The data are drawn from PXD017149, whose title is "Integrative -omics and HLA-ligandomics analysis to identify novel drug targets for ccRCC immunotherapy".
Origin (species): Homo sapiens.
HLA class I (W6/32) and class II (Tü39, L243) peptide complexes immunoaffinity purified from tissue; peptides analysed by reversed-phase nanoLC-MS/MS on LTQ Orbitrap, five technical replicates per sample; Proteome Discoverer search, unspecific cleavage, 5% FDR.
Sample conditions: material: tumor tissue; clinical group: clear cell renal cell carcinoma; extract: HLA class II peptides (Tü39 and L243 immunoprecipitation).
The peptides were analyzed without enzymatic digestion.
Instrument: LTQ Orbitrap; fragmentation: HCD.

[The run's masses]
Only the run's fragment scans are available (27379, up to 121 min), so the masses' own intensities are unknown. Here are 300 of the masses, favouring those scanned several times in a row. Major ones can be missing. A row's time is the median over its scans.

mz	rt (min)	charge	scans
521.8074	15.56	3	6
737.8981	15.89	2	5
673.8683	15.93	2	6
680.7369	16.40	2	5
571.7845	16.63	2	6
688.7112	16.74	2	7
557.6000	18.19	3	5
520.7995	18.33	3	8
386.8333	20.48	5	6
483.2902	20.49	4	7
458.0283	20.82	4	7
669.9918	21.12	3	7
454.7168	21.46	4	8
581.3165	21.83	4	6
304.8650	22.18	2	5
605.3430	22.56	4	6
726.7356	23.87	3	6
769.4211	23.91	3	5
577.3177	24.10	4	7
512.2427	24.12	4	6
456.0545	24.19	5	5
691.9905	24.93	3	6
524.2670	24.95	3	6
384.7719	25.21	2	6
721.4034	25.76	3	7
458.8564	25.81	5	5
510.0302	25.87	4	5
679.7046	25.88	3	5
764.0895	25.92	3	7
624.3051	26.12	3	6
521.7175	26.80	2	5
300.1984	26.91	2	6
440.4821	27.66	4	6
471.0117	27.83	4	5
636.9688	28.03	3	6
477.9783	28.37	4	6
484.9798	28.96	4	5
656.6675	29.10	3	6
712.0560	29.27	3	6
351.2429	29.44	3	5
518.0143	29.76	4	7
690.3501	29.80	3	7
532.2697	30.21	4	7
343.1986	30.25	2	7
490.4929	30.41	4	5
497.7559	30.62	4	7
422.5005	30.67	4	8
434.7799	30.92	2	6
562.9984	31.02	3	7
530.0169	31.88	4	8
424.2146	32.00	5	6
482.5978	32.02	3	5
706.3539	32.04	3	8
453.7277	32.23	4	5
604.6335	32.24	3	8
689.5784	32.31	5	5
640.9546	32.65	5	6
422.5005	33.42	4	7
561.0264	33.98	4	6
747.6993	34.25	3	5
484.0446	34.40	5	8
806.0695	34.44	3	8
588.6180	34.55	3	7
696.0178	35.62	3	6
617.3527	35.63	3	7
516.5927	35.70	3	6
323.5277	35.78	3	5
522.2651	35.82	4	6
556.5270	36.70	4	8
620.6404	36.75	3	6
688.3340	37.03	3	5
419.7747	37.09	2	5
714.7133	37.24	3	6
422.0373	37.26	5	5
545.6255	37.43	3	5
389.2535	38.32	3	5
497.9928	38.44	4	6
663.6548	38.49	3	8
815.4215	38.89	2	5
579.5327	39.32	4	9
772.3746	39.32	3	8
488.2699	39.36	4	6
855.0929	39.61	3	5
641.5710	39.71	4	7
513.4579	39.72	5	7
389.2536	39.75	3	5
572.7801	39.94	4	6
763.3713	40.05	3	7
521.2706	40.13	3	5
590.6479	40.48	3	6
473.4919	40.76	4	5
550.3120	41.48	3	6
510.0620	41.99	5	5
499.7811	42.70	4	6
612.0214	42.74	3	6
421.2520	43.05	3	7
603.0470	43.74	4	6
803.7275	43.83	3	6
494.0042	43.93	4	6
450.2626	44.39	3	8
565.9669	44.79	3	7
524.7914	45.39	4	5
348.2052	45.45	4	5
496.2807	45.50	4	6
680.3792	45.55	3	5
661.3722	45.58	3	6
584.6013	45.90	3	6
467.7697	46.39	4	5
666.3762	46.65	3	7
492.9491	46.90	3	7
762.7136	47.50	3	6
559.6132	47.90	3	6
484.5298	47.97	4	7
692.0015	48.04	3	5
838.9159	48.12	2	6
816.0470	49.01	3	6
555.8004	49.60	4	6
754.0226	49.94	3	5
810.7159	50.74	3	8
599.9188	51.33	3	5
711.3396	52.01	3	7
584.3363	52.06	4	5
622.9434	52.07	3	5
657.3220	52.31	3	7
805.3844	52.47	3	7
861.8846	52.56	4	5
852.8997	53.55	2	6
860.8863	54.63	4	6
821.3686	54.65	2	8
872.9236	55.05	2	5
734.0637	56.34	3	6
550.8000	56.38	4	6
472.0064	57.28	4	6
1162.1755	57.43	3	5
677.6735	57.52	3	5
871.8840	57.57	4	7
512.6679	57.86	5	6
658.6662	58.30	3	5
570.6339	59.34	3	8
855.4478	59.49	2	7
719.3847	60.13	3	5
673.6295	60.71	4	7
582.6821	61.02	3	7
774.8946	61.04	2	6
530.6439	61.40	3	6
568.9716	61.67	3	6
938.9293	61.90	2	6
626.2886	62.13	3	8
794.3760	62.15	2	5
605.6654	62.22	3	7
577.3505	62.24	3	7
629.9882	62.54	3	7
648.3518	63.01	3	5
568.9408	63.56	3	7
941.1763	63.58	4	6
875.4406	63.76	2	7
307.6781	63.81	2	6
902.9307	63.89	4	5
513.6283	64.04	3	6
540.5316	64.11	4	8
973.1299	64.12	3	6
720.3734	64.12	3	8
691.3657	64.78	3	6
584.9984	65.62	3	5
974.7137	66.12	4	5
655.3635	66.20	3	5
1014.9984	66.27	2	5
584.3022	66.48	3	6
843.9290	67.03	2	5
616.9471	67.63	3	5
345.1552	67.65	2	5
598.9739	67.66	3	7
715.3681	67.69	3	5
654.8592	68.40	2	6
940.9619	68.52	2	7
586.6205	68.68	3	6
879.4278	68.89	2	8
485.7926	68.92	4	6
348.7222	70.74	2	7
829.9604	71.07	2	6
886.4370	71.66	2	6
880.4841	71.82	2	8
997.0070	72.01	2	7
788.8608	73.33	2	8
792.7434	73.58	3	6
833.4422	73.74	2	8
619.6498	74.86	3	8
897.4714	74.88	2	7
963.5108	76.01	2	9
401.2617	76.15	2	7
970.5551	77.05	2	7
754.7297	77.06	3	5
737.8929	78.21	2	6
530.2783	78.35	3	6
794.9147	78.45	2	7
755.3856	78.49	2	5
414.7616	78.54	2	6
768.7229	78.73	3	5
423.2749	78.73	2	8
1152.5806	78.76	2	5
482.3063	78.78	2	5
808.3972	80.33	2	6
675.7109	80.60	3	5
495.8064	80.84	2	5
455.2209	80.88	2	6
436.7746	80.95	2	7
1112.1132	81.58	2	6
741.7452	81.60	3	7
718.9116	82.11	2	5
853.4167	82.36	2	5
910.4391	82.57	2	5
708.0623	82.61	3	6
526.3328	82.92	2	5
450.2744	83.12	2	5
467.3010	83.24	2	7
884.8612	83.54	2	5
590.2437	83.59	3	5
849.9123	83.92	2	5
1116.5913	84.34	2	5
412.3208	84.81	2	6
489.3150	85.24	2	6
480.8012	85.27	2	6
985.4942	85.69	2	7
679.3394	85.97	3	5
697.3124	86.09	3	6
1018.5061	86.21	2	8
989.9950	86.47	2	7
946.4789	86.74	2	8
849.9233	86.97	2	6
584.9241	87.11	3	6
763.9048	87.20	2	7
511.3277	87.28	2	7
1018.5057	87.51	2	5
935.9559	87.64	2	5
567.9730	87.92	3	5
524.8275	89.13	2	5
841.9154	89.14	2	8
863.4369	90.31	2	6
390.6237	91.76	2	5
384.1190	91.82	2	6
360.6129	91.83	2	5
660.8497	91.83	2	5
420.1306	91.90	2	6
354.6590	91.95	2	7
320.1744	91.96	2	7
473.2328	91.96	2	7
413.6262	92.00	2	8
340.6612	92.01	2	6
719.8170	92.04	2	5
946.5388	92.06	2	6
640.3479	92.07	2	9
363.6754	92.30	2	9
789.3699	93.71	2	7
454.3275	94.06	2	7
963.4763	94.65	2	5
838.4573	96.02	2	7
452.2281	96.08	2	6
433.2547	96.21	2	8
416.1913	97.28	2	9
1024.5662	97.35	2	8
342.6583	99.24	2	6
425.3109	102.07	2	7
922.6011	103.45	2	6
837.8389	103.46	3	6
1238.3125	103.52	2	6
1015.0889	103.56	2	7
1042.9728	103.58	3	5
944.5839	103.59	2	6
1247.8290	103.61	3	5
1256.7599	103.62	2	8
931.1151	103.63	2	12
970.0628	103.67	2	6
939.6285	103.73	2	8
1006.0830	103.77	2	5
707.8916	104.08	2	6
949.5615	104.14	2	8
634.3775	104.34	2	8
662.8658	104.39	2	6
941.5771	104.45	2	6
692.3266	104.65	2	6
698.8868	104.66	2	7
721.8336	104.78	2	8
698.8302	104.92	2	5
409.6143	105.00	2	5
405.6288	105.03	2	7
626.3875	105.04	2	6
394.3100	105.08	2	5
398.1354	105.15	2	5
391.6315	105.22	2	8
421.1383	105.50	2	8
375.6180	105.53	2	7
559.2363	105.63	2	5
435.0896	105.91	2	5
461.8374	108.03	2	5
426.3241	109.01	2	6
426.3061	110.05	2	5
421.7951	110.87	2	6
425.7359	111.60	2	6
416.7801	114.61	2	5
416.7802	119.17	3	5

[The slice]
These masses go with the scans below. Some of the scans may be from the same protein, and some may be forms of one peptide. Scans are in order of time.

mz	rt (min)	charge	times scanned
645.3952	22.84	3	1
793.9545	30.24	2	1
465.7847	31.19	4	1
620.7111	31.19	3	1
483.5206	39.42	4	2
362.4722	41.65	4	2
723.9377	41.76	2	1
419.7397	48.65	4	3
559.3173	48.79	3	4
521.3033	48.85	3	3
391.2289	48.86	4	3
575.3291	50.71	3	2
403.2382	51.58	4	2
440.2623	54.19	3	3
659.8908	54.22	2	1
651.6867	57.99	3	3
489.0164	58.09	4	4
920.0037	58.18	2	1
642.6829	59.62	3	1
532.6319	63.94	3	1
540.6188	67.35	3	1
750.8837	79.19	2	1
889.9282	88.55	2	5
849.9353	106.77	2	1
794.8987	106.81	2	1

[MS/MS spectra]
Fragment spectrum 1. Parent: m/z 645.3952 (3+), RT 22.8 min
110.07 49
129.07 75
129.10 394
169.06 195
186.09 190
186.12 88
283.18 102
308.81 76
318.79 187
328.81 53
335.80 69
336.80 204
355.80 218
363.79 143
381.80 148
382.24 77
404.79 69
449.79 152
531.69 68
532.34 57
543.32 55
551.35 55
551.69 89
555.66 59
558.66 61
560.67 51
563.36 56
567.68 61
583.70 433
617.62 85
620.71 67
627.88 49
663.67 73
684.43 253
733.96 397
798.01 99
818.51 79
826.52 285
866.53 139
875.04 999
Best candidate: GQPGKVIEVKAKRRTGPL
Reliability: secure, 99%
Also possible: none
Protein: Ester hydrolase C11orf54 (C11orf54, Q9H0W9)
Matched peaks:
mz,ion
543.32,y5
449.79,y8^2+
563.36,y10^2+
627.88,y11^2+
684.43,y12^2+
733.96,y13^2+
798.01,y14^2+
826.52,y15^2+
551.35,y15^3+
875.04,y16^2+
583.70,y16^3+
186.09,b2
866.53,y16-NH3^2+
169.06,b2-NH3
186.12,internal GK
283.18,internal PGK
382.24,internal PGKV
551.69,y15^3+ isotope

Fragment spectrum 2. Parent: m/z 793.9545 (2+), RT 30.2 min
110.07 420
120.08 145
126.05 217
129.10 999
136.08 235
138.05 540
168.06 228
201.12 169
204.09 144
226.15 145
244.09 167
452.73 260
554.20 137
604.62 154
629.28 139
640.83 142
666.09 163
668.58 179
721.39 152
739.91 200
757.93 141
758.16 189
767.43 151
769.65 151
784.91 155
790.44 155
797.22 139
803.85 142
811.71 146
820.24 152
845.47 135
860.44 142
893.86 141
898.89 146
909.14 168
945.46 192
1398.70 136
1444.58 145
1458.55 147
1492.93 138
Best candidate: unknown

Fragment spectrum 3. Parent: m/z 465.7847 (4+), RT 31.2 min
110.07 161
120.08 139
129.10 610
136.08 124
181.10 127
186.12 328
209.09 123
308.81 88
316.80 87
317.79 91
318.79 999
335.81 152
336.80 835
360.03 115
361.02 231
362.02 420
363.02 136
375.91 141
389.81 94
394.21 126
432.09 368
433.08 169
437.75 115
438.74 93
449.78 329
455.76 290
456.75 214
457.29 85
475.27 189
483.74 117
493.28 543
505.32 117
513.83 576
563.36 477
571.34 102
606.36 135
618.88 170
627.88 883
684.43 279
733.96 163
Against scan 1, the neutral mass is about 74.05 Da lighter. Recurring here: scan 1's y8^2+, y10^2+, y11^2+, y12^2+ and y13^2+.
Best candidate: [Gln->pyro-Glu]-QPGKVIEVKAKRRTGPL
Reliability: probable, 90%
Also possible: none
Protein: Ester hydrolase C11orf54 (C11orf54, Q9H0W9)
Matched peaks:
mz,ion
449.78,y8^2+
513.83,y9^2+
563.36,y10^2+
375.91,y10^3+
627.88,y11^2+
684.43,y12^2+
733.96,y13^2+
209.09,b2
394.21,b4
493.28,b5
606.36,b6
505.32,y9-NH3^2+
618.88,y11-H2O^2+
475.27,b5-H2O
181.10,a2
186.12,internal GK

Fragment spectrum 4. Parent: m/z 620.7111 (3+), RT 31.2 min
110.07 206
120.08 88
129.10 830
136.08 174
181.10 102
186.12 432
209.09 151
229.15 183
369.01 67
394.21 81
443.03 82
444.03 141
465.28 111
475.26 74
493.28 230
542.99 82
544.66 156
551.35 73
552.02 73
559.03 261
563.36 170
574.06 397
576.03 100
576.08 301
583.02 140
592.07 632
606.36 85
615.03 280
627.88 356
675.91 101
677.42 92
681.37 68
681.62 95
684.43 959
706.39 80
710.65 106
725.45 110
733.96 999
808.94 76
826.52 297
The same neutral mass as scan 3, in a different charge state and at about the same time. Recurring here: scan 3's b2, b4, b5, b6, y10^2+, y11^2+, y12^2+ and y13^2+.
Best candidate: [Gln->pyro-Glu]-QPGKVIEVKAKRRTGPL
Reliability: probable, 90%
Also possible: none
Protein: Ester hydrolase C11orf54 (C11orf54, Q9H0W9)
Matched peaks:
mz,ion
229.15,y2
563.36,y10^2+
627.88,y11^2+
684.43,y12^2+
733.96,y13^2+
826.52,y15^2+
551.35,y15^3+
209.09,b2
394.21,b4
493.28,b5
606.36,b6
675.91,y12-NH3^2+
725.45,y13-NH3^2+
475.26,b5-H2O
181.10,a2
465.28,a5
615.03,parent-NH3^3+
186.12,internal GK

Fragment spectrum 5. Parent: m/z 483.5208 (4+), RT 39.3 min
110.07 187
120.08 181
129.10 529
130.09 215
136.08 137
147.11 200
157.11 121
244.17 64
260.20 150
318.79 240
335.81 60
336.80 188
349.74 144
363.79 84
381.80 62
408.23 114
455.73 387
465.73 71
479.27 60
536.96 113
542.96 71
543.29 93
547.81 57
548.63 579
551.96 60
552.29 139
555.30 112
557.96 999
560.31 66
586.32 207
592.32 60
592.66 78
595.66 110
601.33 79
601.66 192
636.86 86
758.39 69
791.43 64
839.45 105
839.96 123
Best candidate: RPPGFSPFRSSRIGEIK
Reliability: probable, 90%
Also possible: none
Protein: Kininogen-1 (KNG1, P01042)
Matched peaks:
mz,ion
147.11,y1
260.20,y2
839.45,y15^2+
592.32,y16^3+
408.23,b4
555.30,b5
557.96,b15^3+
595.66,b16^3+
129.10,y1-H2O
130.09,y1-NH3
636.86,y11-NH3^2+
479.27,parent-NH3^4+
120.08,immonium F
592.66,y16^3+ isotope
839.96,y15^2+ isotope

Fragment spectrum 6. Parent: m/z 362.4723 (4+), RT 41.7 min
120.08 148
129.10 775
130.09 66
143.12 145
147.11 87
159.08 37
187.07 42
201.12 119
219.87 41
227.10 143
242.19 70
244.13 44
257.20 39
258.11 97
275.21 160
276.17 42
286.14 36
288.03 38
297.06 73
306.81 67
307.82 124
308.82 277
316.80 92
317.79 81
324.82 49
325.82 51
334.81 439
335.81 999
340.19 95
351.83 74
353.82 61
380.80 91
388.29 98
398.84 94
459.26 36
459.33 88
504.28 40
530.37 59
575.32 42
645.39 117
Best candidate: KDLFKAVDAALKK
Reliability: secure, 99%
Also possible: none
Protein: Kininogen-1 (KNG1, P01042)
Matched peaks:
mz,ion
147.11,y1
275.21,y2
388.29,y3
459.33,y4
530.37,y5
645.39,y6
244.13,b2
504.28,b4
459.26,b8^2+
129.10,y1-H2O
130.09,y1-NH3
257.20,y2-H2O
227.10,b2-NH3
340.19,b3-NH3
258.11,internal DAA
286.14,internal AVD
120.08,immonium F

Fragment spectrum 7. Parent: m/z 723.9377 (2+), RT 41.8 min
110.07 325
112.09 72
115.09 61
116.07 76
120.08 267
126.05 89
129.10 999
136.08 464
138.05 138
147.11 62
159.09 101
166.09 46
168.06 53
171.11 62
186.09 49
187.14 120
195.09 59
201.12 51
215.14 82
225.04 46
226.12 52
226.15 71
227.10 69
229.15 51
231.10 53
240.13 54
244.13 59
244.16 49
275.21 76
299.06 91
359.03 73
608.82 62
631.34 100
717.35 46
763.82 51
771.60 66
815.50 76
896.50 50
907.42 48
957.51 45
Same neutral mass as scan 6, at another charge and at about the same time. The peaks in common include that scan's b2, y1 and y2.
Best candidate: KDLFKAVDAALKK
Reliability: probable, 90%
Also possible: none
Protein: Kininogen-1 (KNG1, P01042)
Matched peaks:
mz,ion
147.11,y1
275.21,y2
815.50,y8
244.13,b2
129.10,y1-H2O
226.12,b2-H2O
227.10,b2-NH3
120.08,immonium F

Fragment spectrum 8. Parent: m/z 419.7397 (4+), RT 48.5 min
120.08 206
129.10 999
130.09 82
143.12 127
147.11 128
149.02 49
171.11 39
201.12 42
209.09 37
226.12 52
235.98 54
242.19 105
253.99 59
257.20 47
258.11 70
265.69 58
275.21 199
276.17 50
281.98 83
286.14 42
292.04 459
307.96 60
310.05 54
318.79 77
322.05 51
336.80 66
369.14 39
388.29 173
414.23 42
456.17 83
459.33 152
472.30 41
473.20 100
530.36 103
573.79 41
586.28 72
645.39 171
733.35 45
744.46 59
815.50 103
Compared with scan 7, this peptide measures about 229.07 Da heavier. Recurring here: scan 7's y1, y2 and y8. Moved by the same mass: that scan's b2 to 473.20 (b4 here).
Best candidate: NDKDLFKAVDAALKK
Reliability: secure, 99%
Also possible: none
Protein: Kininogen-1 (KNG1, P01042)
Matched peaks:
mz,ion
147.11,y1
275.21,y2
388.29,y3
459.33,y4
530.36,y5
265.69,y5^2+
645.39,y6
744.46,y7
815.50,y8
472.30,y9^2+
473.20,b4
586.28,b5
733.35,b6
573.79,b10^2+
129.10,y1-H2O
130.09,y1-NH3
257.20,y2-H2O
456.17,b4-NH3
143.12,internal AV-CO
171.11,internal AV
242.19,internal LK
258.11,internal DAA
276.17,internal FK
286.14,internal AVD
414.23,internal KAVD
120.08,immonium F

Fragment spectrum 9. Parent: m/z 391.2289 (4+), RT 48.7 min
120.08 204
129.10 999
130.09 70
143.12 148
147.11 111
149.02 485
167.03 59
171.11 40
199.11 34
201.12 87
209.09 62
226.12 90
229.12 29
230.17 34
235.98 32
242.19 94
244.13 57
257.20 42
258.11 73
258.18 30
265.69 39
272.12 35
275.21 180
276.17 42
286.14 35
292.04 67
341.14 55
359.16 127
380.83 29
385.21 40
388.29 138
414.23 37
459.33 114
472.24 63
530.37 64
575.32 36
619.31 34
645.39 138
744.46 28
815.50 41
Against scan 8, this peptide measures about 114.04 Da lighter. Recurring here: scan 8's y2, y3, y4, y5, y5^2+, y6, y7 and y8. Moved by the same mass: that scan's b4 to 359.16 (b3 here), b5 to 472.24 (b4 here), b6 to 619.31 (b5 here).
Best candidate: DKDLFKAVDAALKK
Reliability: secure, 99%
Also possible: none
Protein: Kininogen-1 (KNG1, P01042)
Matched peaks:
mz,ion
147.11,y1
275.21,y2
388.29,y3
459.33,y4
230.17,y4^2+
530.37,y5
265.69,y5^2+
645.39,y6
744.46,y7
815.50,y8
244.13,b2
359.16,b3
472.24,b4
619.31,b5
129.10,y1-H2O
130.09,y1-NH3
257.20,y2-H2O
258.18,y2-NH3
226.12,b2-H2O
341.14,b3-H2O
258.11,internal DAA
286.14,internal AVD
414.23,internal KAVD
120.08,immonium F

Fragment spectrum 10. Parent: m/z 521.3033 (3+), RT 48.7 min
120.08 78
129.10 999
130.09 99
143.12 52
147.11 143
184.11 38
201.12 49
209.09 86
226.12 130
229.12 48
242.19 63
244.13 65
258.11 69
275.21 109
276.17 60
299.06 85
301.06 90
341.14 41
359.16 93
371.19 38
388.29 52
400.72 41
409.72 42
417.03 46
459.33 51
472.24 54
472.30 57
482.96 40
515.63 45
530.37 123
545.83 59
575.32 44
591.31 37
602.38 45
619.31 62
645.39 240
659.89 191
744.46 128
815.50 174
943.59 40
The same neutral mass as scan 9, at another charge and at about the same time. Shared peaks include that scan's y1, y2, y3, y4, y5, y6, y7 and y8.
Best candidate: DKDLFKAVDAALKK
Reliability: secure, 99%
Also possible: none
Protein: Kininogen-1 (KNG1, P01042)
Matched peaks:
mz,ion
147.11,y1
275.21,y2
388.29,y3
459.33,y4
530.37,y5
645.39,y6
744.46,y7
815.50,y8
943.59,y9
472.30,y9^2+
545.83,y10^2+
602.38,y11^2+
659.89,y12^2+
482.96,y13^3+
244.13,b2
359.16,b3
472.24,b4
619.31,b5
409.72,b7^2+
129.10,y1-H2O
130.09,y1-NH3
226.12,b2-H2O
341.14,b3-H2O
400.72,b7-H2O^2+
591.31,a5
515.63,parent-NH3^3+
201.12,internal DL-CO
229.12,internal DL
242.19,internal LK
258.11,internal DAA
276.17,internal FK
371.19,internal DAAL
120.08,immonium F

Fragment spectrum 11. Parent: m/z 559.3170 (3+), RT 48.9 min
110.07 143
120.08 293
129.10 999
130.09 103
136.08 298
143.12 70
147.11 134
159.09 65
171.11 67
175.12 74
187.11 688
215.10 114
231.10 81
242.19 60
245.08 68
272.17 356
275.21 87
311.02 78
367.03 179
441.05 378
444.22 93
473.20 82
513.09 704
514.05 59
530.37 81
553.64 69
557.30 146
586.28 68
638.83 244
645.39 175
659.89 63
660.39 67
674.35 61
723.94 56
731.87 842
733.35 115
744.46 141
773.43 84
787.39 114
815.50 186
The same neutral mass as scan 8, at another charge and at about the same time. Shared peaks include that scan's b5, b6, y1, y2, y5, y6, y7 and y8.
Best candidate: NDKDLFKAVDAALKK
Reliability: secure, 99%
Also possible: none
Protein: Kininogen-1 (KNG1, P01042)
Matched peaks:
mz,ion
147.11,y1
275.21,y2
530.37,y5
645.39,y6
744.46,y7
815.50,y8
659.89,y12^2+
723.94,y13^2+
473.20,b4
586.28,b5
733.35,b6
129.10,y1-H2O
130.09,y1-NH3
553.64,parent-NH3^3+
120.08,immonium F
660.39,y12^2+ isotope

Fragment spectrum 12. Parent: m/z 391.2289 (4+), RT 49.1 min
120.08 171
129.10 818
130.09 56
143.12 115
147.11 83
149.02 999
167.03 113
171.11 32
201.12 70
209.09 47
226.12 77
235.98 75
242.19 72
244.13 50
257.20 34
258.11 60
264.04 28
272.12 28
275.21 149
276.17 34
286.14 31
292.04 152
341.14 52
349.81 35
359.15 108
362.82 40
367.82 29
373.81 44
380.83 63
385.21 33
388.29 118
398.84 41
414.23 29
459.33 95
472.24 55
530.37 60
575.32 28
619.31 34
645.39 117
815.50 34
Same precursor as scan 9 and at about the same time. Recurring here: scan 9's b5, y1, y2, y3, y4, y5, y6 and y8.
Best candidate: DKDLFKAVDAALKK
Reliability: secure, 99%
Also possible: none
Protein: Kininogen-1 (KNG1, P01042)
Matched peaks:
mz,ion
147.11,y1
275.21,y2
388.29,y3
459.33,y4
530.37,y5
645.39,y6
815.50,y8
244.13,b2
359.15,b3
472.24,b4
619.31,b5
129.10,y1-H2O
130.09,y1-NH3
257.20,y2-H2O
226.12,b2-H2O
341.14,b3-H2O
258.11,internal DAA
286.14,internal AVD
414.23,internal KAVD
120.08,immonium F

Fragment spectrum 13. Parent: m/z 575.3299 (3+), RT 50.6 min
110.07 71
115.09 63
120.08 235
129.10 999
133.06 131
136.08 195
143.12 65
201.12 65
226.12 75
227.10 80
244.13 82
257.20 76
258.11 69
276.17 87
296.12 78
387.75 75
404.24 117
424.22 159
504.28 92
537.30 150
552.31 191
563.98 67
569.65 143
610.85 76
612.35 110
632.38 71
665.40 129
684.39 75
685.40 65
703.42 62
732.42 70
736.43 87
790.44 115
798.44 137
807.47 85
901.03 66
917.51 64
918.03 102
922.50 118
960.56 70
Relative to scan 7, the neutral mass is about 277.11 Da heavier. Shared peaks include that scan's b2. Shifted by that mass: scan 7's y1 to 424.22 (y3 here), y2 to 552.31 (y4 here).
Best candidate: KDLFKAVDAALKKYN
Reliability: secure, 99%
Also possible: none
Protein: Kininogen-1 (KNG1, P01042)
Matched peaks:
mz,ion
133.06,y1
296.12,y2
424.22,y3
552.31,y4
665.40,y5
736.43,y6
807.47,y7
404.24,y7^2+
922.50,y8
610.85,y11^2+
684.39,y12^2+
798.44,y14^2+
244.13,b2
504.28,b4
632.38,b5
703.42,b6
917.51,b8
790.44,y7-NH3
732.42,y13-NH3^2+
226.12,b2-H2O
227.10,b2-NH3
685.40,b6-H2O
569.65,parent-NH3^3+
257.20,internal KK
258.11,internal DAA
276.17,internal FK
120.08,immonium F
136.08,immonium Y

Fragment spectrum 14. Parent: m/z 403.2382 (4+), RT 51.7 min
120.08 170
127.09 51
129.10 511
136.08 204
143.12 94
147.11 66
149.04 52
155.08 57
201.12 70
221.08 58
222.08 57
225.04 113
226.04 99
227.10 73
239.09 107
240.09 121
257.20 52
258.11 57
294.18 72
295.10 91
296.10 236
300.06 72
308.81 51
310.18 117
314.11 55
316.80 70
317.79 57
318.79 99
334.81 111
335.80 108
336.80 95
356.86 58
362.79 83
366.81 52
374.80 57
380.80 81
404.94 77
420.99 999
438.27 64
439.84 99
Best candidate: unassigned

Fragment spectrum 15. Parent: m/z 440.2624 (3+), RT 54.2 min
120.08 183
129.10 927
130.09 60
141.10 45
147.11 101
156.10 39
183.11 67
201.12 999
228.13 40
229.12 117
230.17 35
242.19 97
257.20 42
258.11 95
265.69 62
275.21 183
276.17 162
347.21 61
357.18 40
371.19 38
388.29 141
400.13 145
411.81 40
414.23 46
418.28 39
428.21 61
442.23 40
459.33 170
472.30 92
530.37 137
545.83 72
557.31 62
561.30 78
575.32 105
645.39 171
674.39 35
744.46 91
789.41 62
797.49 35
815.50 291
Against scan 6, the neutral mass is about 128.09 Da lighter. Recurring here: that scan's y1, y2, y3, y4, y5 and y6.
Best candidate: DLFKAVDAALKK
Reliability: secure, 99%
Also possible: none
Protein: Kininogen-1 (KNG1, P01042)
Matched peaks:
mz,ion
147.11,y1
275.21,y2
388.29,y3
459.33,y4
230.17,y4^2+
530.37,y5
265.69,y5^2+
645.39,y6
744.46,y7
815.50,y8
472.30,y9^2+
545.83,y10^2+
229.12,b2
575.32,b5
674.39,b6
789.41,b7
129.10,y1-H2O
130.09,y1-NH3
257.20,y2-H2O
797.49,y8-H2O
557.31,b5-H2O
201.12,a2
242.19,internal LK
258.11,internal DAA
276.17,internal FK
347.21,internal FKA
357.18,internal AVDA
371.19,internal DAAL
414.23,internal KAVD
120.08,immonium F

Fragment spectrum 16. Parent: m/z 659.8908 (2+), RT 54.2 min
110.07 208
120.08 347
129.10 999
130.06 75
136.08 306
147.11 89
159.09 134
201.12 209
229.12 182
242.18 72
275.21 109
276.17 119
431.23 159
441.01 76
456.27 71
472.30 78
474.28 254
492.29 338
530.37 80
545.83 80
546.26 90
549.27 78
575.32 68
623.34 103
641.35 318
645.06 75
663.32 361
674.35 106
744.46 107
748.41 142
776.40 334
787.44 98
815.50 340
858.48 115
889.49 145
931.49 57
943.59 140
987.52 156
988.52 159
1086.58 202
The same neutral mass as scan 15, at another charge and at about the same time. Recurring here: that scan's b5, y1, y2, y5, y7, y8, y9^2+ and y10^2+.
Best candidate: DLFKAVDAALKK
Reliability: secure, 99%
Also possible: none
Protein: Kininogen-1 (KNG1, P01042)
Matched peaks:
mz,ion
147.11,y1
275.21,y2
530.37,y5
744.46,y7
815.50,y8
943.59,y9
472.30,y9^2+
545.83,y10^2+
229.12,b2
575.32,b5
931.49,b9
129.10,y1-H2O
201.12,a2
120.08,immonium F

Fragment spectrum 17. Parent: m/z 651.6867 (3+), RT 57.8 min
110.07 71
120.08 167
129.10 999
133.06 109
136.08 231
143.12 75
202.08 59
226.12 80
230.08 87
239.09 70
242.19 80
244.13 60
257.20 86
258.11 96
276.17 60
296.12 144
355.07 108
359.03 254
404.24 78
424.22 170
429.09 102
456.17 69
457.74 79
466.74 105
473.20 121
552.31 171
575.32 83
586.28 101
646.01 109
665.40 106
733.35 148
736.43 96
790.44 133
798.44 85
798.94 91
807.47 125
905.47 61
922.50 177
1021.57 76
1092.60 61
Relative to scan 13, this peptide measures about 229.07 Da heavier. Shared peaks include that scan's y3, y4, y5, y6, y7, y7^2+, y8 and y14^2+. Moved by the same mass: scan 13's b2 to 473.20 (b4 here), b4 to 733.35 (b6 here).
Best candidate: NDKDLFKAVDAALKKYN
Reliability: secure, 99%
Also possible: none
Protein: Kininogen-1 (KNG1, P01042)
Matched peaks:
mz,ion
133.06,y1
296.12,y2
424.22,y3
552.31,y4
665.40,y5
736.43,y6
807.47,y7
404.24,y7^2+
922.50,y8
1021.57,y9
1092.60,y10
798.44,y14^2+
230.08,b2
473.20,b4
586.28,b5
733.35,b6
466.74,b8^2+
790.44,y7-NH3
905.47,y8-NH3
456.17,b4-NH3
457.74,b8-H2O^2+
202.08,a2
646.01,parent-NH3^3+
242.19,internal LK
244.13,internal DK
257.20,internal KK
258.11,internal DAA
276.17,internal FK
120.08,immonium F
136.08,immonium Y
798.94,y14^2+ isotope

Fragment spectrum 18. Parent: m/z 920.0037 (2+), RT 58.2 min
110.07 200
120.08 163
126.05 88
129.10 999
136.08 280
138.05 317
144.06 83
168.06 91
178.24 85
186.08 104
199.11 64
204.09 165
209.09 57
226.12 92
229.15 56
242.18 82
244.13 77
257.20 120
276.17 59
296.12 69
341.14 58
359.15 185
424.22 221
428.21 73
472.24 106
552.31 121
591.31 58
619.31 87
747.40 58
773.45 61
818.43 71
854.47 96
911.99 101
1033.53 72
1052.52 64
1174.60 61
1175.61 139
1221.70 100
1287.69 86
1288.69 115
Against scan 17, this peptide measures about 114.05 Da lighter. Shared peaks include scan 17's y2, y3 and y4. Moved by the same mass: that scan's b4 to 359.15 (b3 here), b5 to 472.24 (b4 here), b6 to 619.31 (b5 here).
Best candidate: DKDLFKAVDAALKKYN
Reliability: secure, 99%
Also possible: none
Protein: Kininogen-1 (KNG1, P01042)
Matched peaks:
mz,ion
296.12,y2
424.22,y3
552.31,y4
244.13,b2
359.15,b3
472.24,b4
619.31,b5
747.40,b6
818.43,b7
1174.60,b11
1287.69,b12
226.12,b2-H2O
341.14,b3-H2O
591.31,a5
120.08,immonium F
136.08,immonium Y
1288.69,b12 isotope

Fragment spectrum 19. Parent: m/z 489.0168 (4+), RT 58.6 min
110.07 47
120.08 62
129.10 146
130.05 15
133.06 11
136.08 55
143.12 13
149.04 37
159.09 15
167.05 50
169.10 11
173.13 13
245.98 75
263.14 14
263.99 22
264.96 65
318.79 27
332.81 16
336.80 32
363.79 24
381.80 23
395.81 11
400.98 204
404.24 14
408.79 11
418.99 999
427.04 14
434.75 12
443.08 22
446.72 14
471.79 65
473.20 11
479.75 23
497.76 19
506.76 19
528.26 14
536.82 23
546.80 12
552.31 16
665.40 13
Same neutral mass as scan 17, in a different charge state. Shared peaks include scan 17's b4, y1, y4, y5 and y7^2+.
Best candidate: NDKDLFKAVDAALKKYN
Reliability: probable, 90%
Also possible: none
Protein: Kininogen-1 (KNG1, P01042)
Matched peaks:
mz,ion
133.06,y1
552.31,y4
665.40,y5
404.24,y7^2+
546.80,y10^2+
473.20,b4
120.08,immonium F
136.08,immonium Y

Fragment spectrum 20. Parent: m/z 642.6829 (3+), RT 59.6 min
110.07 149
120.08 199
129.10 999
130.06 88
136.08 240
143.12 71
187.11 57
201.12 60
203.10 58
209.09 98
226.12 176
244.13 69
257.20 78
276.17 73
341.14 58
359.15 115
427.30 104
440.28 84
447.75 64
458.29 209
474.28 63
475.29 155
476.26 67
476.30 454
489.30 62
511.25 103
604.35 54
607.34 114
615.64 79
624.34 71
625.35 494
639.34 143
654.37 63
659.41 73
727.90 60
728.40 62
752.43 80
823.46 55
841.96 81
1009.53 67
Against scan 18, this peptide measures about 87.03 Da heavier. Shared peaks include that scan's b2 and b3. Shifted by that mass: that scan's y3 to 511.25 (y4 here), y4 to 639.34 (y5 here).
Best candidate: DKDLFKAVDAALKKYNS
Reliability: secure, 99%
Also possible: none
Protein: Kininogen-1 (KNG1, P01042)
Matched peaks:
mz,ion
511.25,y4
639.34,y5
752.43,y6
823.46,y7
447.75,y8^2+
1009.53,y9
654.37,y12^2+
727.90,y13^2+
841.96,y15^2+
244.13,b2
359.15,b3
226.12,b2-H2O
341.14,b3-H2O
120.08,immonium F
136.08,immonium Y
728.40,y13^2+ isotope

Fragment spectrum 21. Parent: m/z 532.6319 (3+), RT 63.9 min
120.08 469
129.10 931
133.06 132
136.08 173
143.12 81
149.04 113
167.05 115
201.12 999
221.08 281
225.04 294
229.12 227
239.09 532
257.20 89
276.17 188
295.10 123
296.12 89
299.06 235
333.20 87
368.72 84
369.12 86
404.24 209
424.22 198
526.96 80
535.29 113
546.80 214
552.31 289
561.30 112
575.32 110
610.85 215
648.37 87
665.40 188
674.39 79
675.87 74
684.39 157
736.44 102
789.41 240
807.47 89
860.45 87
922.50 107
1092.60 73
Compared with scan 13, the neutral mass is about 128.09 Da lighter. The peaks in common include scan 13's y4, y5, y6, y7, y7^2+, y8, y11^2+ and y12^2+. Moved by the same mass: that scan's b6 to 575.32 (b5 here), b8 to 789.41 (b7 here).
Best candidate: DLFKAVDAALKKYN
Reliability: secure, 99%
Also possible: none
Protein: Kininogen-1 (KNG1, P01042)
Matched peaks:
mz,ion
133.06,y1
296.12,y2
424.22,y3
552.31,y4
665.40,y5
333.20,y5^2+
736.44,y6
368.72,y6^2+
807.47,y7
404.24,y7^2+
922.50,y8
1092.60,y10
546.80,y10^2+
610.85,y11^2+
684.39,y12^2+
229.12,b2
575.32,b5
674.39,b6
789.41,b7
860.45,b8
535.29,y4-NH3
648.37,y5-NH3
675.87,y12-NH3^2+
201.12,a2
526.96,parent-NH3^3+
257.20,internal KK
276.17,internal FK
120.08,immonium F
136.08,immonium Y

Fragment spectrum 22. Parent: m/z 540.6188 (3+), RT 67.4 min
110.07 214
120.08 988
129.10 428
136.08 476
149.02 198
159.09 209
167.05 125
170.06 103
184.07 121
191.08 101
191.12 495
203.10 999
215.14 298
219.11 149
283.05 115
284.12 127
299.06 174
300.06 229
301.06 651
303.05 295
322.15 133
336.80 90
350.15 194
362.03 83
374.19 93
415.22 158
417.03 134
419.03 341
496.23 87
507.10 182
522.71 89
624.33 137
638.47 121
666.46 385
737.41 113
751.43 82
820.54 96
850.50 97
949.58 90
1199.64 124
Best candidate: no peptide assigned

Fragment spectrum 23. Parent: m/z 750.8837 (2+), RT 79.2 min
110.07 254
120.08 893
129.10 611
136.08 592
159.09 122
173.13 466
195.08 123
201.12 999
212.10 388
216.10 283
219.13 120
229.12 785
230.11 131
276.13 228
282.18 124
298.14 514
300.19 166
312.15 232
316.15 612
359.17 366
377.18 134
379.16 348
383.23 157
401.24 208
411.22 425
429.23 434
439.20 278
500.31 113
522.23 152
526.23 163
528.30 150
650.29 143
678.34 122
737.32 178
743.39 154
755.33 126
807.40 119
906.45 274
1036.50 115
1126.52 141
Best candidate: VESLVSQYFQTVT
Reliability: secure, 99%
Also possible: none
Protein: Apolipoprotein A-II (APOA2, P02652)
Matched peaks:
mz,ion
219.13,y2
229.12,b2
316.15,b3
429.23,b4
528.30,b5
743.39,b7
906.45,b8
298.14,b3-H2O
411.22,b4-H2O
1036.50,b9-NH3
201.12,a2
401.24,a4
500.31,a5
212.10,internal QT-H2O
216.10,internal SQ
230.11,internal QT
276.13,internal FQ
282.18,internal SLV-H2O
300.19,internal SLV
359.17,internal FQT-H2O
377.18,internal FQT
379.16,internal SQY
439.20,internal QYF
526.23,internal SQYF
120.08,immonium F
136.08,immonium Y

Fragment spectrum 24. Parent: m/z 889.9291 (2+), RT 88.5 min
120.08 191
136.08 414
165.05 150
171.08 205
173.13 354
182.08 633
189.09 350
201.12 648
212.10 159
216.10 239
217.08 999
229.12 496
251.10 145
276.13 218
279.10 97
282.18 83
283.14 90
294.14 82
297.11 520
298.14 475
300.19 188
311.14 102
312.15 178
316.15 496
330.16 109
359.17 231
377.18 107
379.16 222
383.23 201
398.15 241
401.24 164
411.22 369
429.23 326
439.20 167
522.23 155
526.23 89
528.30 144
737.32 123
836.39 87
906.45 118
Compared with scan 23, this peptide measures about 278.09 Da heavier. The peaks in common include scan 23's b2, b3, b4, b5 and b8.
Best candidate: VESLVSQYFQTVTDY
Reliability: secure, 99%
Also possible: none
Protein: Apolipoprotein A-II (APOA2, P02652)
Matched peaks:
mz,ion
182.08,y1
297.11,y2
398.15,y3
229.12,b2
316.15,b3
429.23,b4
528.30,b5
906.45,b8
279.10,y2-H2O
298.14,b3-H2O
411.22,b4-H2O
201.12,a2
401.24,a4
189.09,internal ES-CO
216.10,internal SQ
217.08,internal ES
276.13,internal FQ
282.18,internal SLV-H2O
283.14,internal YF-CO
300.19,internal SLV
311.14,internal YF
312.15,internal ESL-H2O
330.16,internal ESL
359.17,internal FQT-H2O
377.18,internal FQT
379.16,internal SQY
439.20,internal QYF
526.23,internal SQYF
120.08,immonium F
136.08,immonium Y

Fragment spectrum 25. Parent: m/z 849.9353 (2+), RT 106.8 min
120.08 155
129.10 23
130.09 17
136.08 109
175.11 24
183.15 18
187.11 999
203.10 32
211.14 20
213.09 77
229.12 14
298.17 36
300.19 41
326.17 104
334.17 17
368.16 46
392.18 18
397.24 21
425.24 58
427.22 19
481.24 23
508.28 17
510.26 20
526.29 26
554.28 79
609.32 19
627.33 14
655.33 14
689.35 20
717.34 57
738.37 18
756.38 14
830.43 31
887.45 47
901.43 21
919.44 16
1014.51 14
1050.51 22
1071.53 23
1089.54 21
Best candidate: TTPDIVEYLGYFLPA
Reliability: secure, 99%
Also possible: none
Protein: Ester hydrolase C11orf54 (C11orf54, Q9H0W9)
Matched peaks:
mz,ion
187.11,y2
300.19,y3
203.10,b2
627.33,b6
756.38,b7
919.44,b8
1089.54,b10
510.26,b5-H2O
609.32,b6-H2O
738.37,b7-H2O
901.43,b8-H2O
1014.51,b9-H2O
1071.53,b10-H2O
175.11,a2
183.15,internal LP-CO
211.14,internal LP
213.09,internal PD
229.12,internal DI
326.17,internal PDI
334.17,internal YLG
368.16,internal GYF
392.18,internal VEY
425.24,internal PDIV
427.22,internal TPDI
481.24,internal LGYF
554.28,internal PDIVE
717.34,internal PDIVEY
120.08,immonium F
136.08,immonium Y

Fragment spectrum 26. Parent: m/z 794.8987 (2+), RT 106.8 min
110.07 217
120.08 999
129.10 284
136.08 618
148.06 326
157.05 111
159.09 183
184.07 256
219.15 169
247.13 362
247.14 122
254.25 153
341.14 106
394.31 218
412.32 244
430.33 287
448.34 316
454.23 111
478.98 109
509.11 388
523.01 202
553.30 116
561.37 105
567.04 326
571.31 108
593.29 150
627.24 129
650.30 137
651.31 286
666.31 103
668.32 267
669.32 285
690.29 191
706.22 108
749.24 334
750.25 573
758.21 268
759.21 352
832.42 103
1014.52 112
Best candidate: AGTELVNFLSYFVE
Reliability: probable, 90%
Also possible: none
Protein: Apolipoprotein A-II (APOA2, P02652)
Matched peaks:
mz,ion
148.06,y1
247.13,y2
571.31,b6
832.42,b8
341.14,b4-H2O
454.23,b5-H2O
553.30,b6-H2O
668.32,b7-NH3
1014.52,b10-H2O
120.08,immonium F
136.08,immonium Y

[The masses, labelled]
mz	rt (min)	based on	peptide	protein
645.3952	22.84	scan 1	GQPGKVIEVKAKRRTGPL	C11orf54
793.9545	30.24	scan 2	not assigned	-
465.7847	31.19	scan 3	[Gln->pyro-Glu]-QPGKVIEVKAKRRTGPL	C11orf54
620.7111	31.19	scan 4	[Gln->pyro-Glu]-QPGKVIEVKAKRRTGPL	C11orf54
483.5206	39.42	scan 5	RPPGFSPFRSSRIGEIK	KNG1
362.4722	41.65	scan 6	KDLFKAVDAALKK	KNG1
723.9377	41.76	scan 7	KDLFKAVDAALKK	KNG1
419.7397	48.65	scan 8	NDKDLFKAVDAALKK	KNG1
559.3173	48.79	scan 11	NDKDLFKAVDAALKK	KNG1
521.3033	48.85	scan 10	DKDLFKAVDAALKK	KNG1
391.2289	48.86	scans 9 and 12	DKDLFKAVDAALKK	KNG1
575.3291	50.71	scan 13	KDLFKAVDAALKKYN	KNG1
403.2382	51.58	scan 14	not assigned	-
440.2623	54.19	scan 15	DLFKAVDAALKK	KNG1
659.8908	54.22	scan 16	DLFKAVDAALKK	KNG1
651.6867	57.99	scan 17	NDKDLFKAVDAALKKYN	KNG1
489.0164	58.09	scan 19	NDKDLFKAVDAALKKYN	KNG1
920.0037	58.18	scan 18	DKDLFKAVDAALKKYN	KNG1
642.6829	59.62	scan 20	DKDLFKAVDAALKKYNS	KNG1
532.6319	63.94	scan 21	DLFKAVDAALKKYN	KNG1
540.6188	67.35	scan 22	not assigned	-
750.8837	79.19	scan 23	VESLVSQYFQTVT	APOA2
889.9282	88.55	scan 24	VESLVSQYFQTVTDY	APOA2
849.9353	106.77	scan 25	TTPDIVEYLGYFLPA	C11orf54
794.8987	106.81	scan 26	AGTELVNFLSYFVE	APOA2

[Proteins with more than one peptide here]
- Scans 1, 3, 4 and 25: 3 peptides of Ester hydrolase C11orf54 (C11orf54, Q9H0W9). These scans cover residues 165-182 and 283-297 of its 315 residues.
- Scans 5, 6, 7, 8, 9, 10, 11, 12, 13, 15, 16, 17, 18, 19, 20 and 21: 10 peptides of Kininogen-1 (KNG1, P01042). These scans cover residues 29-46 and 381-397 of its 644 residues.
- Scans 23, 24 and 26: 3 peptides of Apolipoprotein A-II (APOA2, P02652). These scans cover residues 30-44 and 79-92 of its 100 residues.